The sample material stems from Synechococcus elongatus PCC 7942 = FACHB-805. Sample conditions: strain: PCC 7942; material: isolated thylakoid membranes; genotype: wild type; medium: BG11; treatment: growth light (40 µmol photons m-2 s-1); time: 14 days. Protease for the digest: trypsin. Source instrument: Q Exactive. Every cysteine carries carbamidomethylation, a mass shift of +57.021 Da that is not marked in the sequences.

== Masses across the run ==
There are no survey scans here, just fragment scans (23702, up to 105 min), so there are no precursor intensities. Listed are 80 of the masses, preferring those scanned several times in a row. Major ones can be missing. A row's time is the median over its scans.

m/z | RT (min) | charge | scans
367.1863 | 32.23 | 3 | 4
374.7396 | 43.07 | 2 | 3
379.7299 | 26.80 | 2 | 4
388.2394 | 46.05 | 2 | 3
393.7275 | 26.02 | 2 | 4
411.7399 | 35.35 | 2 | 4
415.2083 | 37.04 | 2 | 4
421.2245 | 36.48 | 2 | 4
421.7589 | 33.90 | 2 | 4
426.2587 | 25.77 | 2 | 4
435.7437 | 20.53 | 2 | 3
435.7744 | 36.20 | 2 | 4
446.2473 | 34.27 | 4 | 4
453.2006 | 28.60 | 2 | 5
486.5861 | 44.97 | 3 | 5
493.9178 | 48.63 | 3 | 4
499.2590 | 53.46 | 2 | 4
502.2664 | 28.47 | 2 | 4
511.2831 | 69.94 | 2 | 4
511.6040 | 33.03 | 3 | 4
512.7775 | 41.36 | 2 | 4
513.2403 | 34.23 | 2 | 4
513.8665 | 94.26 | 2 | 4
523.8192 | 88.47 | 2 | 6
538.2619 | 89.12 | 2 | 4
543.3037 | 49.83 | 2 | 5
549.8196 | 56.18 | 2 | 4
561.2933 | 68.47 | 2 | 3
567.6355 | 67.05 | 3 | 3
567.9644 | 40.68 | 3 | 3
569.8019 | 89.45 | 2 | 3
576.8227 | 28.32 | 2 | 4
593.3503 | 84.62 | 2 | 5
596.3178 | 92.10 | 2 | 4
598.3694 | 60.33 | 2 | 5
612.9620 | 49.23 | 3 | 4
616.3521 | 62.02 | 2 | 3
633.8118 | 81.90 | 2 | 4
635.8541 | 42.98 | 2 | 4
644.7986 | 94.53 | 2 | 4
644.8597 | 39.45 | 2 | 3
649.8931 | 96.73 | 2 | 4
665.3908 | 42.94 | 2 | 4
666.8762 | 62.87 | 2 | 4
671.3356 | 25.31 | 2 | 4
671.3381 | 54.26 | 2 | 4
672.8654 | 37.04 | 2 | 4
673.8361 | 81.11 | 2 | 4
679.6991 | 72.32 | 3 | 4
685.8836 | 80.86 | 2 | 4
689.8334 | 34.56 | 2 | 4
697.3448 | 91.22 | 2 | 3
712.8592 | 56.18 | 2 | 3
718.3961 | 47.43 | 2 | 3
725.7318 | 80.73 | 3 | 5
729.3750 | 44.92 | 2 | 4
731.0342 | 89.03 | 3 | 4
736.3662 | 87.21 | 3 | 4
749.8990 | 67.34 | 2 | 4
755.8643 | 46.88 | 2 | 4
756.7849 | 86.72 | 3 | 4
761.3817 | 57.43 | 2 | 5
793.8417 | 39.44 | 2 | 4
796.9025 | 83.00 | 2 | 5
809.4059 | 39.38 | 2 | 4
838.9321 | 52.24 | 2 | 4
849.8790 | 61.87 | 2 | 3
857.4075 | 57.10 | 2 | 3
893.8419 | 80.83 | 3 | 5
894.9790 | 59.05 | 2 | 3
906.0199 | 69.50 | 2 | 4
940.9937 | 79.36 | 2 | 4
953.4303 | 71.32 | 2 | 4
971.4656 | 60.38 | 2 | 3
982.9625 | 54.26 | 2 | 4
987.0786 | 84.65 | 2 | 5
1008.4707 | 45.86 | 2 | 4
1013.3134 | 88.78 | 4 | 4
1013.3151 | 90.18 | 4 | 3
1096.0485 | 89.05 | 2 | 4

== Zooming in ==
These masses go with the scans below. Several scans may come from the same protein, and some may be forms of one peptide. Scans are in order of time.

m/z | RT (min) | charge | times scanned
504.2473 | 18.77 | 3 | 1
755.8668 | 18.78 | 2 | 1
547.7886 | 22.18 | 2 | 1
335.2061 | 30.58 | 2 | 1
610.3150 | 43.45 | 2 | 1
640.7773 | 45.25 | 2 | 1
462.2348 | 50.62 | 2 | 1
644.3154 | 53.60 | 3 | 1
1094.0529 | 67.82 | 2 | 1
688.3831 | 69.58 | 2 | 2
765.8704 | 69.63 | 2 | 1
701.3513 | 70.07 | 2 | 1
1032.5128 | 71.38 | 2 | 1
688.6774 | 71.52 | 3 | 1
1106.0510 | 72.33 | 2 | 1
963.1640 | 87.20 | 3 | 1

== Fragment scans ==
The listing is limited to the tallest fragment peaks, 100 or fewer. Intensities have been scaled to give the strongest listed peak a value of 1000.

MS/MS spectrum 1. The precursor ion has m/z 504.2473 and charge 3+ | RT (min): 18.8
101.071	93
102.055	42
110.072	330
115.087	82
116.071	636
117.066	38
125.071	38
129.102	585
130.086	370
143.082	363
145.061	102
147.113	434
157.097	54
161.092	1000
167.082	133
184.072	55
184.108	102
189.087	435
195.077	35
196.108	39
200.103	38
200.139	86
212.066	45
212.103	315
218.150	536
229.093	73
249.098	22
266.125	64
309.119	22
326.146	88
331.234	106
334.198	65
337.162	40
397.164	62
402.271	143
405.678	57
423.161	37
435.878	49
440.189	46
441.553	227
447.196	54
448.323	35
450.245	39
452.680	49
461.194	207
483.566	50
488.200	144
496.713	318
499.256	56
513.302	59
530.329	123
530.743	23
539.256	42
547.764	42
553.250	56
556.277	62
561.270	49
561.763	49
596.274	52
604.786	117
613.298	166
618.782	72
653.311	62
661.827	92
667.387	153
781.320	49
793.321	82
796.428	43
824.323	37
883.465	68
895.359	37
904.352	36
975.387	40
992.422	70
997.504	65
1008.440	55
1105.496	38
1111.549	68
Matches:
- TSPNNNSEHQAIAK	99%
From: Circadian clock oscillator protein KaiC (kaiC, Q79PF4)
Matched peaks:
y1	147.113
y2	218.150
y3	331.234
y4	402.271
y5	530.329
y6	667.387
y6++	334.198
y7	796.428
y8	883.465
y9	997.504
y9++	499.256
y10	1111.549
y10++	556.277
y11++	613.298
y12++	661.827
y12+++	441.553
b2	189.087
y1-H2O	129.102
y1-NH3	130.086
y2-H2O	200.139
y5-NH3	513.302
y10-NH3++	547.764
y11-NH3++	604.786
y12-NH3++	653.311
a2	161.092
internal PN-CO	184.108
internal QA	200.103
internal PN	212.103
internal NN	229.093
internal HQ	266.125
internal PNN	326.146
internal HQA	337.162
internal PNNN	440.189
internal HQAI	450.245
Q immonium	101.071
E immonium	102.055
H immonium	110.072

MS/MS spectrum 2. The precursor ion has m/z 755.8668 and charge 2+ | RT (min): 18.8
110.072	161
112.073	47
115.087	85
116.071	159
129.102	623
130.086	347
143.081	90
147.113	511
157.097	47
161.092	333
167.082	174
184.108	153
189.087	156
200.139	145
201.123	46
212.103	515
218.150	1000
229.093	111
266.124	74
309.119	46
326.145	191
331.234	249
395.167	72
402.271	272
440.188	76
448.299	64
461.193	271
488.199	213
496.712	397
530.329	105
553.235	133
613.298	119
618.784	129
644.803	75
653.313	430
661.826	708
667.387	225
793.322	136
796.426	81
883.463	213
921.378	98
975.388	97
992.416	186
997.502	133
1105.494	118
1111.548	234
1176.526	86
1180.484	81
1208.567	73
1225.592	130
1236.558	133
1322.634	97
The same neutral mass as scan 1, at another charge and at about the same time. The peaks in common include that scan's y5, y6, y7, y8, y9, y10, y11++ and y12++.
Matches:
- TSPNNNSEHQAIAK	99%
From: Circadian clock oscillator protein KaiC (kaiC, Q79PF4)
Matched peaks:
y1	147.113
y2	218.150
y3	331.234
y4	402.271
y5	530.329
y6	667.387
y7	796.426
y8	883.463
y9	997.502
y10	1111.548
y11	1225.592
y11++	613.298
y12	1322.634
y12++	661.826
b2	189.087
y1-H2O	129.102
y1-NH3	130.086
y2-H2O	200.139
y2-NH3	201.123
y11-NH3	1208.567
y12-NH3++	653.313
a2	161.092
internal PN-CO	184.108
internal PN	212.103
internal NN	229.093
internal HQ	266.124
internal PNN	326.145
internal EHQ	395.167
internal PNNN	440.188
H immonium	110.072

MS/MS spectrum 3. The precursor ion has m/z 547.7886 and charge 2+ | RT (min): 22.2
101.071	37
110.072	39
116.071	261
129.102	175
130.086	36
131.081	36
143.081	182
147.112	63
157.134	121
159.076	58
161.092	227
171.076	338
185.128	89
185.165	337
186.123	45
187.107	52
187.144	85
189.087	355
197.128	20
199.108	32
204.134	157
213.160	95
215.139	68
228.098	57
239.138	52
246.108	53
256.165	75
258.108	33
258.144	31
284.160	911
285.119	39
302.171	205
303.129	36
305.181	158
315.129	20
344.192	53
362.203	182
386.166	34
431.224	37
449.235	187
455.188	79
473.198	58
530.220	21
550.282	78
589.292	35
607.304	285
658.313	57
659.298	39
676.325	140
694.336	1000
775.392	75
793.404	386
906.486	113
Matches:
- STLVSGTSGTGK	99%
From: Circadian clock oscillator protein KaiC (kaiC, Q79PF4)
Matched peaks:
y1	147.112
y2	204.134
y3	305.181
y4	362.203
y5	449.235
y6	550.282
y7	607.304
y8	694.336
y9	793.404
y10	906.486
b2	189.087
b3	302.171
y1-H2O	129.102
y1-NH3	130.086
y2-H2O	186.123
y2-NH3	187.107
y4-H2O	344.192
y5-H2O	431.224
y7-H2O	589.292
y8-H2O	676.325
y9-H2O	775.392
b2-H2O	171.076
b3-H2O	284.160
a2	161.092
internal GT-CO	131.081
internal GT	159.076
internal LV-CO	185.165
internal TL-CO	187.144
internal TL-H2O	197.128
internal LV	213.160
internal TL	215.139
internal SGT-H2O	228.098
internal SGT	246.108
internal GTSG	303.129

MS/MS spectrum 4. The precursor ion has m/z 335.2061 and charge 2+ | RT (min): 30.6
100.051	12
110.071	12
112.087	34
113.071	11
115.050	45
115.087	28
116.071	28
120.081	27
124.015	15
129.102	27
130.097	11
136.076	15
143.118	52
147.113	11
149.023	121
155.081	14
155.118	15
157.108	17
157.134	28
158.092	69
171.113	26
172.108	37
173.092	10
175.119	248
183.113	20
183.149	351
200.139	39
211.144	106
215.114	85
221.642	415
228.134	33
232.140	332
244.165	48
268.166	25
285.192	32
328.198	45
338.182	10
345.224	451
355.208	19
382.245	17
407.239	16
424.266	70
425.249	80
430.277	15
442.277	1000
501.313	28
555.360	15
Matches:
- GGLPIGR	98%
From: Circadian clock oscillator protein KaiC (kaiC, Q79PF4)
Matched peaks:
y1	175.119
y2	232.140
y3	345.224
y4	442.277
y4++	221.642
y5	555.360
b2	115.050
b3	228.134
y1-H2O	157.108
y1-NH3	158.092
y2-NH3	215.114
y3-NH3	328.198
y4-H2O	424.266
y4-NH3	425.249
a3	200.139
internal GL-CO	143.118
internal GL	171.113
internal LP-CO	183.149
internal LP	211.144
internal GLP	268.166
R-NH3 immonium	112.087

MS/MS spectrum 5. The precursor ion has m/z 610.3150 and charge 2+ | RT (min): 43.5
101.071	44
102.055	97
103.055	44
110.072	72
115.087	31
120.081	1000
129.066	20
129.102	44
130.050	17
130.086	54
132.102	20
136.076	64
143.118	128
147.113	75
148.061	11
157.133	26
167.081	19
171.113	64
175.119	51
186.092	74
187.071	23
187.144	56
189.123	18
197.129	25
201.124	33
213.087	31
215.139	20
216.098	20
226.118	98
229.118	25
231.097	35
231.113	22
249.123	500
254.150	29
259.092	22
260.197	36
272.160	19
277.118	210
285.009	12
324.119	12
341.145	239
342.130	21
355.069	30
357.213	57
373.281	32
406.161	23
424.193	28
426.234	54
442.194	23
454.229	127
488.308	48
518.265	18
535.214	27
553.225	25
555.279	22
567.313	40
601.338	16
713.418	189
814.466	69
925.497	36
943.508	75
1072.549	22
Matches:
- FEETPQDIIK	99%
From: Circadian clock oscillator protein KaiC (kaiC, Q79PF4)
Matched peaks:
y1	147.113
y2	260.197
y3	373.281
y4	488.308
y6	713.418
y6++	357.213
y7	814.466
y8	943.508
y9	1072.549
b2	277.118
b3	406.161
y1-H2O	129.102
y1-NH3	130.086
y8-H2O	925.497
a2	249.123
internal DI-CO	201.124
internal ET-H2O	213.087
internal PQ	226.118
internal DI	229.118
internal ET	231.097
internal EE	259.092
internal PQD	341.145
internal TPQD	442.194
internal PQDI	454.229
internal PQDII	567.313
Q immonium	101.071
E immonium	102.055
F immonium	120.081

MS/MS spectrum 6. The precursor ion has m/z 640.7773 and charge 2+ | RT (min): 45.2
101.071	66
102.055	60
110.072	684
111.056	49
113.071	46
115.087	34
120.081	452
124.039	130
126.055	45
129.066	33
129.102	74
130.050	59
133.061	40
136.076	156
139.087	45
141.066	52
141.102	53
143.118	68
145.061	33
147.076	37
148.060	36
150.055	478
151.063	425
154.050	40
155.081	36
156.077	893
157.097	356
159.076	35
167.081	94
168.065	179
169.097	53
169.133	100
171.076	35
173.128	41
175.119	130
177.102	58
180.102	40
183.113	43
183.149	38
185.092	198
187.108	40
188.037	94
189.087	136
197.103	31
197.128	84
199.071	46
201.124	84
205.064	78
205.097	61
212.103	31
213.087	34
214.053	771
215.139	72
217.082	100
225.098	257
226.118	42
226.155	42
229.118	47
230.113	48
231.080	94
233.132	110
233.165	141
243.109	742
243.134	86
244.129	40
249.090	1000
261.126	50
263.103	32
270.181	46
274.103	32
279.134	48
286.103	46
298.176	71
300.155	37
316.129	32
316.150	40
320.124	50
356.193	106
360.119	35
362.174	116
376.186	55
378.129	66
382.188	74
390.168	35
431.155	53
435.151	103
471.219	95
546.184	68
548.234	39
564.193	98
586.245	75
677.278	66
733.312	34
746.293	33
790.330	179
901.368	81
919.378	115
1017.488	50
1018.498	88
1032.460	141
Matches:
- TM[+15.9949]IEGFDDISH	99%
From: Circadian clock oscillator protein KaiC (kaiC, Q79PF4)
Matched peaks:
y1	156.077
y2	243.109
y3	356.193
y4	471.219
y5	586.245
y6	733.312
y7	790.330
y8	919.378
y9	1032.460
b2	249.090
b3	362.174
b5	548.234
y2-H2O	225.098
y8-H2O	901.368
b2-CH4SO	185.092
b2-H2O	231.080
b3-CH4SO	298.176
internal IS-CO	173.128
internal GF-CO	177.102
internal IS-H2O	183.113
internal IS	201.124
internal GF	205.097
internal IE-CO	215.139
internal DI	229.118
internal M[+15.9949]I-CO	233.132
internal IE	243.134
internal M[+15.9949]I	261.126
internal FD	263.103
internal IEG	300.155
internal DIS	316.150
internal GFD	320.124
internal FDD	378.129
internal M[+15.9949]IE	390.168
internal GFDD	435.151
E immonium	102.055
H immonium	110.072
F immonium	120.081

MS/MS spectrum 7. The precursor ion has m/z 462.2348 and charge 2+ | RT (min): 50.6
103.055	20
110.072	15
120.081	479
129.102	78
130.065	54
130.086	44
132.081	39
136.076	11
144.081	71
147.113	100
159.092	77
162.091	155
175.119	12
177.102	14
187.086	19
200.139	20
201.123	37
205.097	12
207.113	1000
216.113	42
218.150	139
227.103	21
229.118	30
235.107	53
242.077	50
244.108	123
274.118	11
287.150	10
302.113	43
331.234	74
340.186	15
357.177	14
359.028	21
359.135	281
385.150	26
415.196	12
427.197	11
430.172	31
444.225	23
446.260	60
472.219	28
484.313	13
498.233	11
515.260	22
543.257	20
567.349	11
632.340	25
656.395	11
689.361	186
Matches:
- SFGWDLAK	99%
From: Circadian clock oscillator protein KaiC (kaiC, Q79PF4)
Matched peaks:
y1	147.113
y2	218.150
y3	331.234
y4	446.260
y5	632.340
y6	689.361
b2	235.107
y1-H2O	129.102
y1-NH3	130.086
y2-H2O	200.139
y2-NH3	201.123
b3-H2O	274.118
a2	207.113
internal FG-CO	177.102
internal FG	205.097
internal GW-CO	216.113
internal DL	229.118
internal GW	244.108
internal WD	302.113
internal GWD	359.135
internal WDL	415.196
internal GWDL	472.219
F immonium	120.081
W immonium	159.092

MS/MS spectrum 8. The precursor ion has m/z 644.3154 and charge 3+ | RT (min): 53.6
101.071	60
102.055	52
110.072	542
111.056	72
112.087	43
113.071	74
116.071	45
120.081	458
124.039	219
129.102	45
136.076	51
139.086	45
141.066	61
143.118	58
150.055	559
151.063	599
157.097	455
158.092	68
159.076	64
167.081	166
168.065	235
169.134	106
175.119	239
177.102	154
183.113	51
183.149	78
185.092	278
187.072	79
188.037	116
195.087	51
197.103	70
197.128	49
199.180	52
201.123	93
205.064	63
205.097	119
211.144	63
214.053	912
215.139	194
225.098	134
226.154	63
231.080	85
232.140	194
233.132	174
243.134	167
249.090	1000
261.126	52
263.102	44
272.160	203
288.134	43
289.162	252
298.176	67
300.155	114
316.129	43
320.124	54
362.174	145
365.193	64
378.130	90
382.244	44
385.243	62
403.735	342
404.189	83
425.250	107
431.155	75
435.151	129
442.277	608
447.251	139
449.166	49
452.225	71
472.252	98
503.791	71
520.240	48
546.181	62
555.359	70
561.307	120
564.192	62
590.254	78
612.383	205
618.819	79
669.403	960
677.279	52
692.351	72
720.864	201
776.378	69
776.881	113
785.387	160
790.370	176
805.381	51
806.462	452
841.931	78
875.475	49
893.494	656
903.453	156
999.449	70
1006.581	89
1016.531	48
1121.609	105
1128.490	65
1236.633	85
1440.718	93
Relative to scan 6, this peptide measures about 650.38 Da heavier. Recurring here: that scan's b2 and b3. Shifted by that mass: scan 6's y1 to 806.462 (y8 here), y2 to 893.494 (y9 here), y3 to 1006.581 (y10 here), y4 to 1121.609 (y11 here), y5 to 1236.633 (y12 here).
Matches:
- TM[+15.9949]IEGFDDISHGGLPIGR	99%
From: Circadian clock oscillator protein KaiC (kaiC, Q79PF4)
Matched peaks:
y1	175.119
y2	232.140
y4	442.277
y5	555.359
y6	612.383
y7	669.403
y8	806.462
y8++	403.735
y9	893.494
y9++	447.251
y10	1006.581
y10++	503.791
y11	1121.609
y11++	561.307
y12	1236.633
y12++	618.819
y13++	692.351
y14	1440.718
y14++	720.864
y15++	785.387
y16++	841.931
b2	249.090
b3	362.174
y1-NH3	158.092
y4-NH3	425.250
y9-H2O	875.475
y15-H2O++	776.378
b2-CH4SO	185.092
b2-H2O	231.080
b3-CH4SO	298.176
internal GF-CO	177.102
internal IS-H2O	183.113
internal LP-CO	183.149
internal EG	187.072
internal HG	195.087
internal SH-CO	197.103
internal IS	201.123
internal GF	205.097
internal LP	211.144
internal IE-CO	215.139
internal SH	225.098
internal M[+15.9949]I-CO	233.132
internal IE	243.134
internal M[+15.9949]I	261.126
internal FD	263.102
internal IEG	300.155
internal GFD	320.124
internal HGGL	365.193
internal FDD	378.130
internal GFDD	435.151
internal EGFD	449.166
E immonium	102.055
H immonium	110.072
R-NH3 immonium	112.087
F immonium	120.081
y15-H2O++ M+1	776.881
Probably mixed in: SAIILSLADDNR/2 at m/z 644.35, with b2 159.076, b3 272.160, y2 289.162, b4 385.243, y3 404.189, y5 590.254, y7 790.370, y8 903.453, y9 1016.531

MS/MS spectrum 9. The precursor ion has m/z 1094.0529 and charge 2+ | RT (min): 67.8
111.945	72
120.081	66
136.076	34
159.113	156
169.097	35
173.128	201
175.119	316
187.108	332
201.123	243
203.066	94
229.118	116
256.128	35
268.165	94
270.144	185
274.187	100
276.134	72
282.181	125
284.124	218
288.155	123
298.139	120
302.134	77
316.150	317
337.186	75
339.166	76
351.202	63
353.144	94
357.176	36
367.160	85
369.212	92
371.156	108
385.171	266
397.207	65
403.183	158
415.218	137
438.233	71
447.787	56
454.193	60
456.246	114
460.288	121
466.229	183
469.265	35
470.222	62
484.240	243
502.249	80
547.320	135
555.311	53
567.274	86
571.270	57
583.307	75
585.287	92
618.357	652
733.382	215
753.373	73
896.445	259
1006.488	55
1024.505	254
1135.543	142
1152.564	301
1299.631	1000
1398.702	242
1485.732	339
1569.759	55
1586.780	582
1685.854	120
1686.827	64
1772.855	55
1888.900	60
Matches:
- VSIDSVTSVFQQYDASSVVR	98%
From: Circadian clock oscillator protein KaiC (kaiC, Q79PF4)
Matched peaks:
y1	175.119
y2	274.187
y4	460.288
y5	547.320
y6	618.357
y7	733.382
y8	896.445
y9	1024.505
y10	1152.564
y11	1299.631
y12	1398.702
y13	1485.732
y14	1586.780
y15	1685.854
b2	187.108
b4	415.218
b5	502.249
y9-H2O	1006.488
y10-NH3	1135.543
b2-H2O	169.097
b3-H2O	282.181
b4-H2O	397.207
b5-H2O	484.240
b6-H2O	583.307
a2	159.113
internal SI-CO	173.128
internal SI	201.123
internal DS	203.066
internal ID	229.118
internal SVT-H2O	270.144
internal FQ	276.134
internal DSV-H2O	284.124
internal SVT	288.155
internal SID-H2O	298.139
internal DSV	302.134
internal SID	316.150
internal SIDS	403.183
F immonium	120.081
Y immonium	136.076

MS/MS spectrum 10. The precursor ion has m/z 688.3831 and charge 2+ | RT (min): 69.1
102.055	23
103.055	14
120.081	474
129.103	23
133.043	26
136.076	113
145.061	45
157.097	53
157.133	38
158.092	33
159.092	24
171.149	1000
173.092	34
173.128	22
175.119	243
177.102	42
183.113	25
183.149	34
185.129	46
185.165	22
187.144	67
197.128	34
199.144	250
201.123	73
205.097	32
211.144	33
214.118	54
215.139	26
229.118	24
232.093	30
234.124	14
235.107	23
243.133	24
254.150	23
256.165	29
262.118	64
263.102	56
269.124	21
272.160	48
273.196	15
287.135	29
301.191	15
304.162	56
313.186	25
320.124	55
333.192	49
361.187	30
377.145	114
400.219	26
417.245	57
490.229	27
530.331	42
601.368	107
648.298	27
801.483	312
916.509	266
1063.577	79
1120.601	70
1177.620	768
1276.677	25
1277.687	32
Matches:
- VVGGFDLSALIER	99%
From: Circadian clock oscillator protein KaiC (kaiC, Q79PF4)
Matched peaks:
y1	175.119
y2	304.162
y3	417.245
y4	530.331
y5	601.368
y7	801.483
y8	916.509
y9	1063.577
y10	1120.601
y11	1177.620
b2	199.144
b3	256.165
b4	313.186
y1-NH3	158.092
y2-NH3	287.135
y3-NH3	400.219
a2	171.149
internal VG-CO	129.103
internal VG	157.097
internal AL-CO	157.133
internal LS-CO	173.128
internal GF-CO	177.102
internal LS-H2O	183.113
internal AL	185.129
internal LS	201.123
internal GF	205.097
internal VGG	214.118
internal IE-CO	215.139
internal DL	229.118
internal FD-CO	235.107
internal IE	243.133
internal LSA-H2O	254.150
internal GGF	262.118
internal FD	263.102
internal LSA	272.160
internal GFD	320.124
internal VGGF	361.187
internal GGFD	377.145
E immonium	102.055
F immonium	120.081

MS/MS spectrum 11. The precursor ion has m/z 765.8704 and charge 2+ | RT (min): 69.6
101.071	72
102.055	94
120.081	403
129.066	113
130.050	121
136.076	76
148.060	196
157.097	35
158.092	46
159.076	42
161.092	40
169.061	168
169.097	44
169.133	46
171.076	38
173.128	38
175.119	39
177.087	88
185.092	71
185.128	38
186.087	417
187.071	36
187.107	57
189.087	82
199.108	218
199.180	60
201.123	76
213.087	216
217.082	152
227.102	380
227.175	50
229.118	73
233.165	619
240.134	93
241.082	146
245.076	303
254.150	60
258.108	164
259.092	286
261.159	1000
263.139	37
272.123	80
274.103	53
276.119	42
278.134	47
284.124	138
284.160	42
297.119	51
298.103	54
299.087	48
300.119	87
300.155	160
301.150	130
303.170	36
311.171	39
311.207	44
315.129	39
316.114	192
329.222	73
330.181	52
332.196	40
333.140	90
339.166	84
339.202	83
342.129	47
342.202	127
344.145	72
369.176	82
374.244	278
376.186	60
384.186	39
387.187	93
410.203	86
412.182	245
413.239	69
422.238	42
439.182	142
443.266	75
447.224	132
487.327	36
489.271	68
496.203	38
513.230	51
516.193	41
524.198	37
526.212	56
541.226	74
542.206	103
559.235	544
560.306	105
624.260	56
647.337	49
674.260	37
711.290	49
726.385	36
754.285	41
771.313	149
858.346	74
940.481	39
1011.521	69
Matches:
- LFILDASPDPEGQE	99%
From: Circadian clock oscillator protein KaiC (kaiC, Q79PF4)
Matched peaks:
y1	148.060
y2	276.119
y3	333.140
y5	559.235
y6	674.260
y7	771.313
y8	858.346
b2	261.159
b3	374.244
b4	487.327
y1-H2O	130.050
y2-H2O	258.108
y2-NH3	259.092
y3-H2O	315.129
y3-NH3	316.114
y5-H2O	541.226
y5-NH3	542.206
y7-NH3	754.285
a2	233.165
internal DAS	274.103
internal PEG	284.124
internal SPD	300.119
internal LDA	300.155
internal DPE	342.129
internal ILD	342.202
internal LDAS	387.187
internal PEGQ	412.182
internal ILDA	413.239
internal PDPE	439.182
internal FILD	489.271
internal PDPEG	496.203
internal PDPEGQ	624.260
Q immonium	101.071
E immonium	102.055
F immonium	120.081

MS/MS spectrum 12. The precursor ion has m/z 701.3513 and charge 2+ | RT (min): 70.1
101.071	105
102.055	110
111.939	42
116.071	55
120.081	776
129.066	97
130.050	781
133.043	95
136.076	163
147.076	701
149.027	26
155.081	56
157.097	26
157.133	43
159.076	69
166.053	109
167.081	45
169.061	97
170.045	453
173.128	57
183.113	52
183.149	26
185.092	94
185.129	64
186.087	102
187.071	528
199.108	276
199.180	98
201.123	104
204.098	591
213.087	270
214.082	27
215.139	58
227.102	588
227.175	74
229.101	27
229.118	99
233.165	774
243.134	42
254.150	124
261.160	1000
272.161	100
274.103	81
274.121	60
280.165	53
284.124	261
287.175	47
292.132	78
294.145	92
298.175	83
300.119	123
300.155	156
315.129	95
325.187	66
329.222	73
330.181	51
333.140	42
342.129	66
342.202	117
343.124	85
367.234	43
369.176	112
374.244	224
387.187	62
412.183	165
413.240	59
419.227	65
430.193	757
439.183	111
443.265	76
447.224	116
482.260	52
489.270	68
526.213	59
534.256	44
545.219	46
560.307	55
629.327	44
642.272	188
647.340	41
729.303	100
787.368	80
Relative to scan 11, the neutral mass is about 129.04 Da lighter. Recurring here: that scan's b2 and b3. Shifted by that mass: that scan's y2 to 147.076 (y1 here), y3 to 204.098 (y2 here), y5 to 430.193 (y4 here), y6 to 545.219 (y5 here), y7 to 642.272 (y6 here).
Matches:
- LFILDASPDPEGQ	99%
From: Circadian clock oscillator protein KaiC (kaiC, Q79PF4)
Matched peaks:
y1	147.076
y2	204.098
y3	333.140
y4	430.193
y5	545.219
y6	642.272
y7	729.303
b2	261.160
b3	374.244
y1-H2O	129.066
y1-NH3	130.050
y2-H2O	186.087
y2-NH3	187.071
y3-H2O	315.129
y4-H2O	412.183
a2	233.165
internal SP-CO	157.097
internal AS	159.076
internal SP-H2O	167.081
internal SP	185.092
internal PE-CO	199.108
internal IL-CO	199.180
internal LD-CO	201.123
internal PD	213.087
internal PE	227.102
internal IL	227.175
internal LD	229.118
internal DAS	274.103
internal PEG	284.124
internal SPD	300.119
internal LDA	300.155
internal DPE	342.129
internal ILD	342.202
internal LDAS	387.187
internal ILDA	413.240
internal PDPE	439.183
internal FILD	489.270
Q immonium	101.071
E immonium	102.055
F immonium	120.081

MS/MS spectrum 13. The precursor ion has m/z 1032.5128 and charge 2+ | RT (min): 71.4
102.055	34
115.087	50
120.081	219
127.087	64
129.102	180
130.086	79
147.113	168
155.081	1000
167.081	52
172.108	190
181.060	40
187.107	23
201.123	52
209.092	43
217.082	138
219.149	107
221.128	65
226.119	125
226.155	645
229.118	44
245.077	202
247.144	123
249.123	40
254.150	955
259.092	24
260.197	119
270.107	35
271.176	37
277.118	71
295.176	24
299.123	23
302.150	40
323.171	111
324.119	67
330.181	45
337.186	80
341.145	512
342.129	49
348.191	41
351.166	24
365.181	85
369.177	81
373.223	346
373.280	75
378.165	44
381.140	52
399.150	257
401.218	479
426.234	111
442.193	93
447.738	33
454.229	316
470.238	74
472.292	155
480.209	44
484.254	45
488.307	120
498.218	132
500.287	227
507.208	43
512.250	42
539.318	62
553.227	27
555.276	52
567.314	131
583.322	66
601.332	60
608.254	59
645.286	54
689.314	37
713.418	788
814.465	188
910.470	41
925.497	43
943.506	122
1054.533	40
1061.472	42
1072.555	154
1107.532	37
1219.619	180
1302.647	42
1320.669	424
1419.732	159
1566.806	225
Relative to scan 5, the neutral mass is about 844.40 Da heavier. Recurring here: that scan's y1, y2, y3, y4, y6, y7, y8 and y9.
Matches:
- DEPGVFVTFEETPQDIIK	99%
From: Circadian clock oscillator protein KaiC (kaiC, Q79PF4)
Matched peaks:
y1	147.113
y2	260.197
y3	373.280
y4	488.307
y6	713.418
y7	814.465
y8	943.506
y9	1072.555
y10	1219.619
y11	1320.669
y12	1419.732
y13	1566.806
y16++	910.470
b2	245.077
b3	342.129
b4	399.150
b5	498.218
b6	645.286
y1-H2O	129.102
y1-NH3	130.086
y8-H2O	925.497
y9-H2O	1054.533
y11-H2O	1302.647
b3-H2O	324.119
b4-H2O	381.140
b5-H2O	480.209
a2	217.082
internal PGV	254.150
internal FVT-H2O	330.181
internal PQD	341.145
internal FVT	348.191
internal TFE	378.165
internal PGVF	401.218
internal TPQD	442.193
internal PQDI	454.229
internal PGVFV	500.287
internal TFEE	507.208
internal PQDII	567.314
internal PGVFVT	601.332
E immonium	102.055
F immonium	120.081

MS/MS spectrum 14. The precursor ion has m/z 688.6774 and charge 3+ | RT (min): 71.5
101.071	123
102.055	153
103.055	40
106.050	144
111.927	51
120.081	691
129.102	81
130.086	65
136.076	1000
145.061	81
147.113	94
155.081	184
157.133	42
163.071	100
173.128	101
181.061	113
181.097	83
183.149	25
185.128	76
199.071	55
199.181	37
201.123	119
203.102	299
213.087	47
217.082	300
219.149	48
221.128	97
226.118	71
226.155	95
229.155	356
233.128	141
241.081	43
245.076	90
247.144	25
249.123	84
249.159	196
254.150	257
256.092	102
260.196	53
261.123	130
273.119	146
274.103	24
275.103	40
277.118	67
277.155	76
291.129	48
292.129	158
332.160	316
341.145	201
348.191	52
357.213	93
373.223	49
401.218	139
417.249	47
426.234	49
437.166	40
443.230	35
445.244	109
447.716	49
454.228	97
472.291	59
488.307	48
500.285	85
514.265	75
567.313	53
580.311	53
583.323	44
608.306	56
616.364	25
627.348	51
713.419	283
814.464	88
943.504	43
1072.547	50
The same neutral mass as scan 13, in a different charge state and at about the same time. The peaks in common include that scan's b2, y1, y2, y4, y6, y7, y8 and y9.
Matches:
- DEPGVFVTFEETPQDIIK	99%
From: Circadian clock oscillator protein KaiC (kaiC, Q79PF4)
Matched peaks:
y1	147.113
y2	260.196
y4	488.307
y5	616.364
y6	713.419
y6++	357.213
y7	814.464
y8	943.504
y9	1072.547
b2	245.076
y1-H2O	129.102
y1-NH3	130.086
a2	217.082
internal PGV	254.150
internal PQD	341.145
internal FVT	348.191
internal PGVF	401.218
internal PQDI	454.228
internal PGVFV	500.285
internal PQDII	567.313
Q immonium	101.071
E immonium	102.055
F immonium	120.081

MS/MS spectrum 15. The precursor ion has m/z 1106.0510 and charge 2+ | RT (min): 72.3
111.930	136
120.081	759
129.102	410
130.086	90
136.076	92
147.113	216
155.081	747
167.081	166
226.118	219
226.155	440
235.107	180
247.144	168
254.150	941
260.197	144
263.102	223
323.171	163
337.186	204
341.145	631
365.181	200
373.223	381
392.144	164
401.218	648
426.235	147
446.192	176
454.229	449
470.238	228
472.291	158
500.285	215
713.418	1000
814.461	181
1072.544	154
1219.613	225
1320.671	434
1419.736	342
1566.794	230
Against scan 13, this peptide measures about 147.08 Da heavier. Recurring here: scan 13's y2, y6, y7, y9, y10, y11, y12 and y13. Shifted by that mass: scan 13's b2 to 392.144 (b3 here).
Matches:
- FDEPGVFVTFEETPQDIIK	99%
From: Circadian clock oscillator protein KaiC (kaiC, Q79PF4)
Matched peaks:
y1	147.113
y2	260.197
y6	713.418
y7	814.461
y9	1072.544
y10	1219.613
y11	1320.671
y12	1419.736
y13	1566.794
b2	263.102
b3	392.144
y1-H2O	129.102
y1-NH3	130.086
a2	235.107
internal PGV	254.150
internal PQD	341.145
internal PGVF	401.218
internal PQDI	454.229
internal PGVFV	500.285
F immonium	120.081

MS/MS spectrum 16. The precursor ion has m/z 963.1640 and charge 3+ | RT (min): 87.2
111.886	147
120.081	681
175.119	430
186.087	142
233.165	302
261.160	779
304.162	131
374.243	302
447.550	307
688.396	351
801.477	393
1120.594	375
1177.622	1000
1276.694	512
Relative to scan 10, this peptide measures about 1511.72 Da heavier. Recurring here: scan 10's y1, y2, y7, y10 and y11.
Matches:
- LFILDASPDPEGQEVVGGFDLSALIER	90%
From: Circadian clock oscillator protein KaiC (kaiC, Q79PF4)
Matched peaks:
y1	175.119
y2	304.162
y6	688.396
y7	801.477
y10	1120.594
y11	1177.622
y12	1276.694
b2	261.160
b3	374.243
a2	233.165
internal GQ	186.087
F immonium	120.081

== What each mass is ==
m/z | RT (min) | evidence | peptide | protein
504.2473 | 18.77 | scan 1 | TSPNNNSEHQAIAK | kaiC
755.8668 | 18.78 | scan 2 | TSPNNNSEHQAIAK | kaiC
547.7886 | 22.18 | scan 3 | STLVSGTSGTGK | kaiC
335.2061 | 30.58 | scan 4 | GGLPIGR | kaiC
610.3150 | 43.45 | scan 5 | FEETPQDIIK | kaiC
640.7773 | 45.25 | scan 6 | TM[+15.9949]IEGFDDISH | kaiC
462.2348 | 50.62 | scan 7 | SFGWDLAK | kaiC
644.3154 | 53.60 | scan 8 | TM[+15.9949]IEGFDDISHGGLPIGR | kaiC
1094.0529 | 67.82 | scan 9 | VSIDSVTSVFQQYDASSVVR | kaiC
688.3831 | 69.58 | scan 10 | VVGGFDLSALIER | kaiC
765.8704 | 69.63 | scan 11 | LFILDASPDPEGQE | kaiC
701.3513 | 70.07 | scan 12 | LFILDASPDPEGQ | kaiC
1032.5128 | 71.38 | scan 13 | DEPGVFVTFEETPQDIIK | kaiC
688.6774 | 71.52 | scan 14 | DEPGVFVTFEETPQDIIK | kaiC
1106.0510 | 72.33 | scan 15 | FDEPGVFVTFEETPQDIIK | kaiC
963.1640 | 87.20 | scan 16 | LFILDASPDPEGQEVVGGFDLSALIER | kaiC

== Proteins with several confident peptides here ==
- Scans 1, 2, 3, 4, 5, 6, 7, 8, 9, 10, 11, 12, 13, 14, 15 and 16: 14 peptides of Circadian clock oscillator protein KaiC (kaiC, Q79PF4). These scans cover residues 7-20, 23-52, 67-85, 89-96, 103-129 and 142-161 of its 519 residues.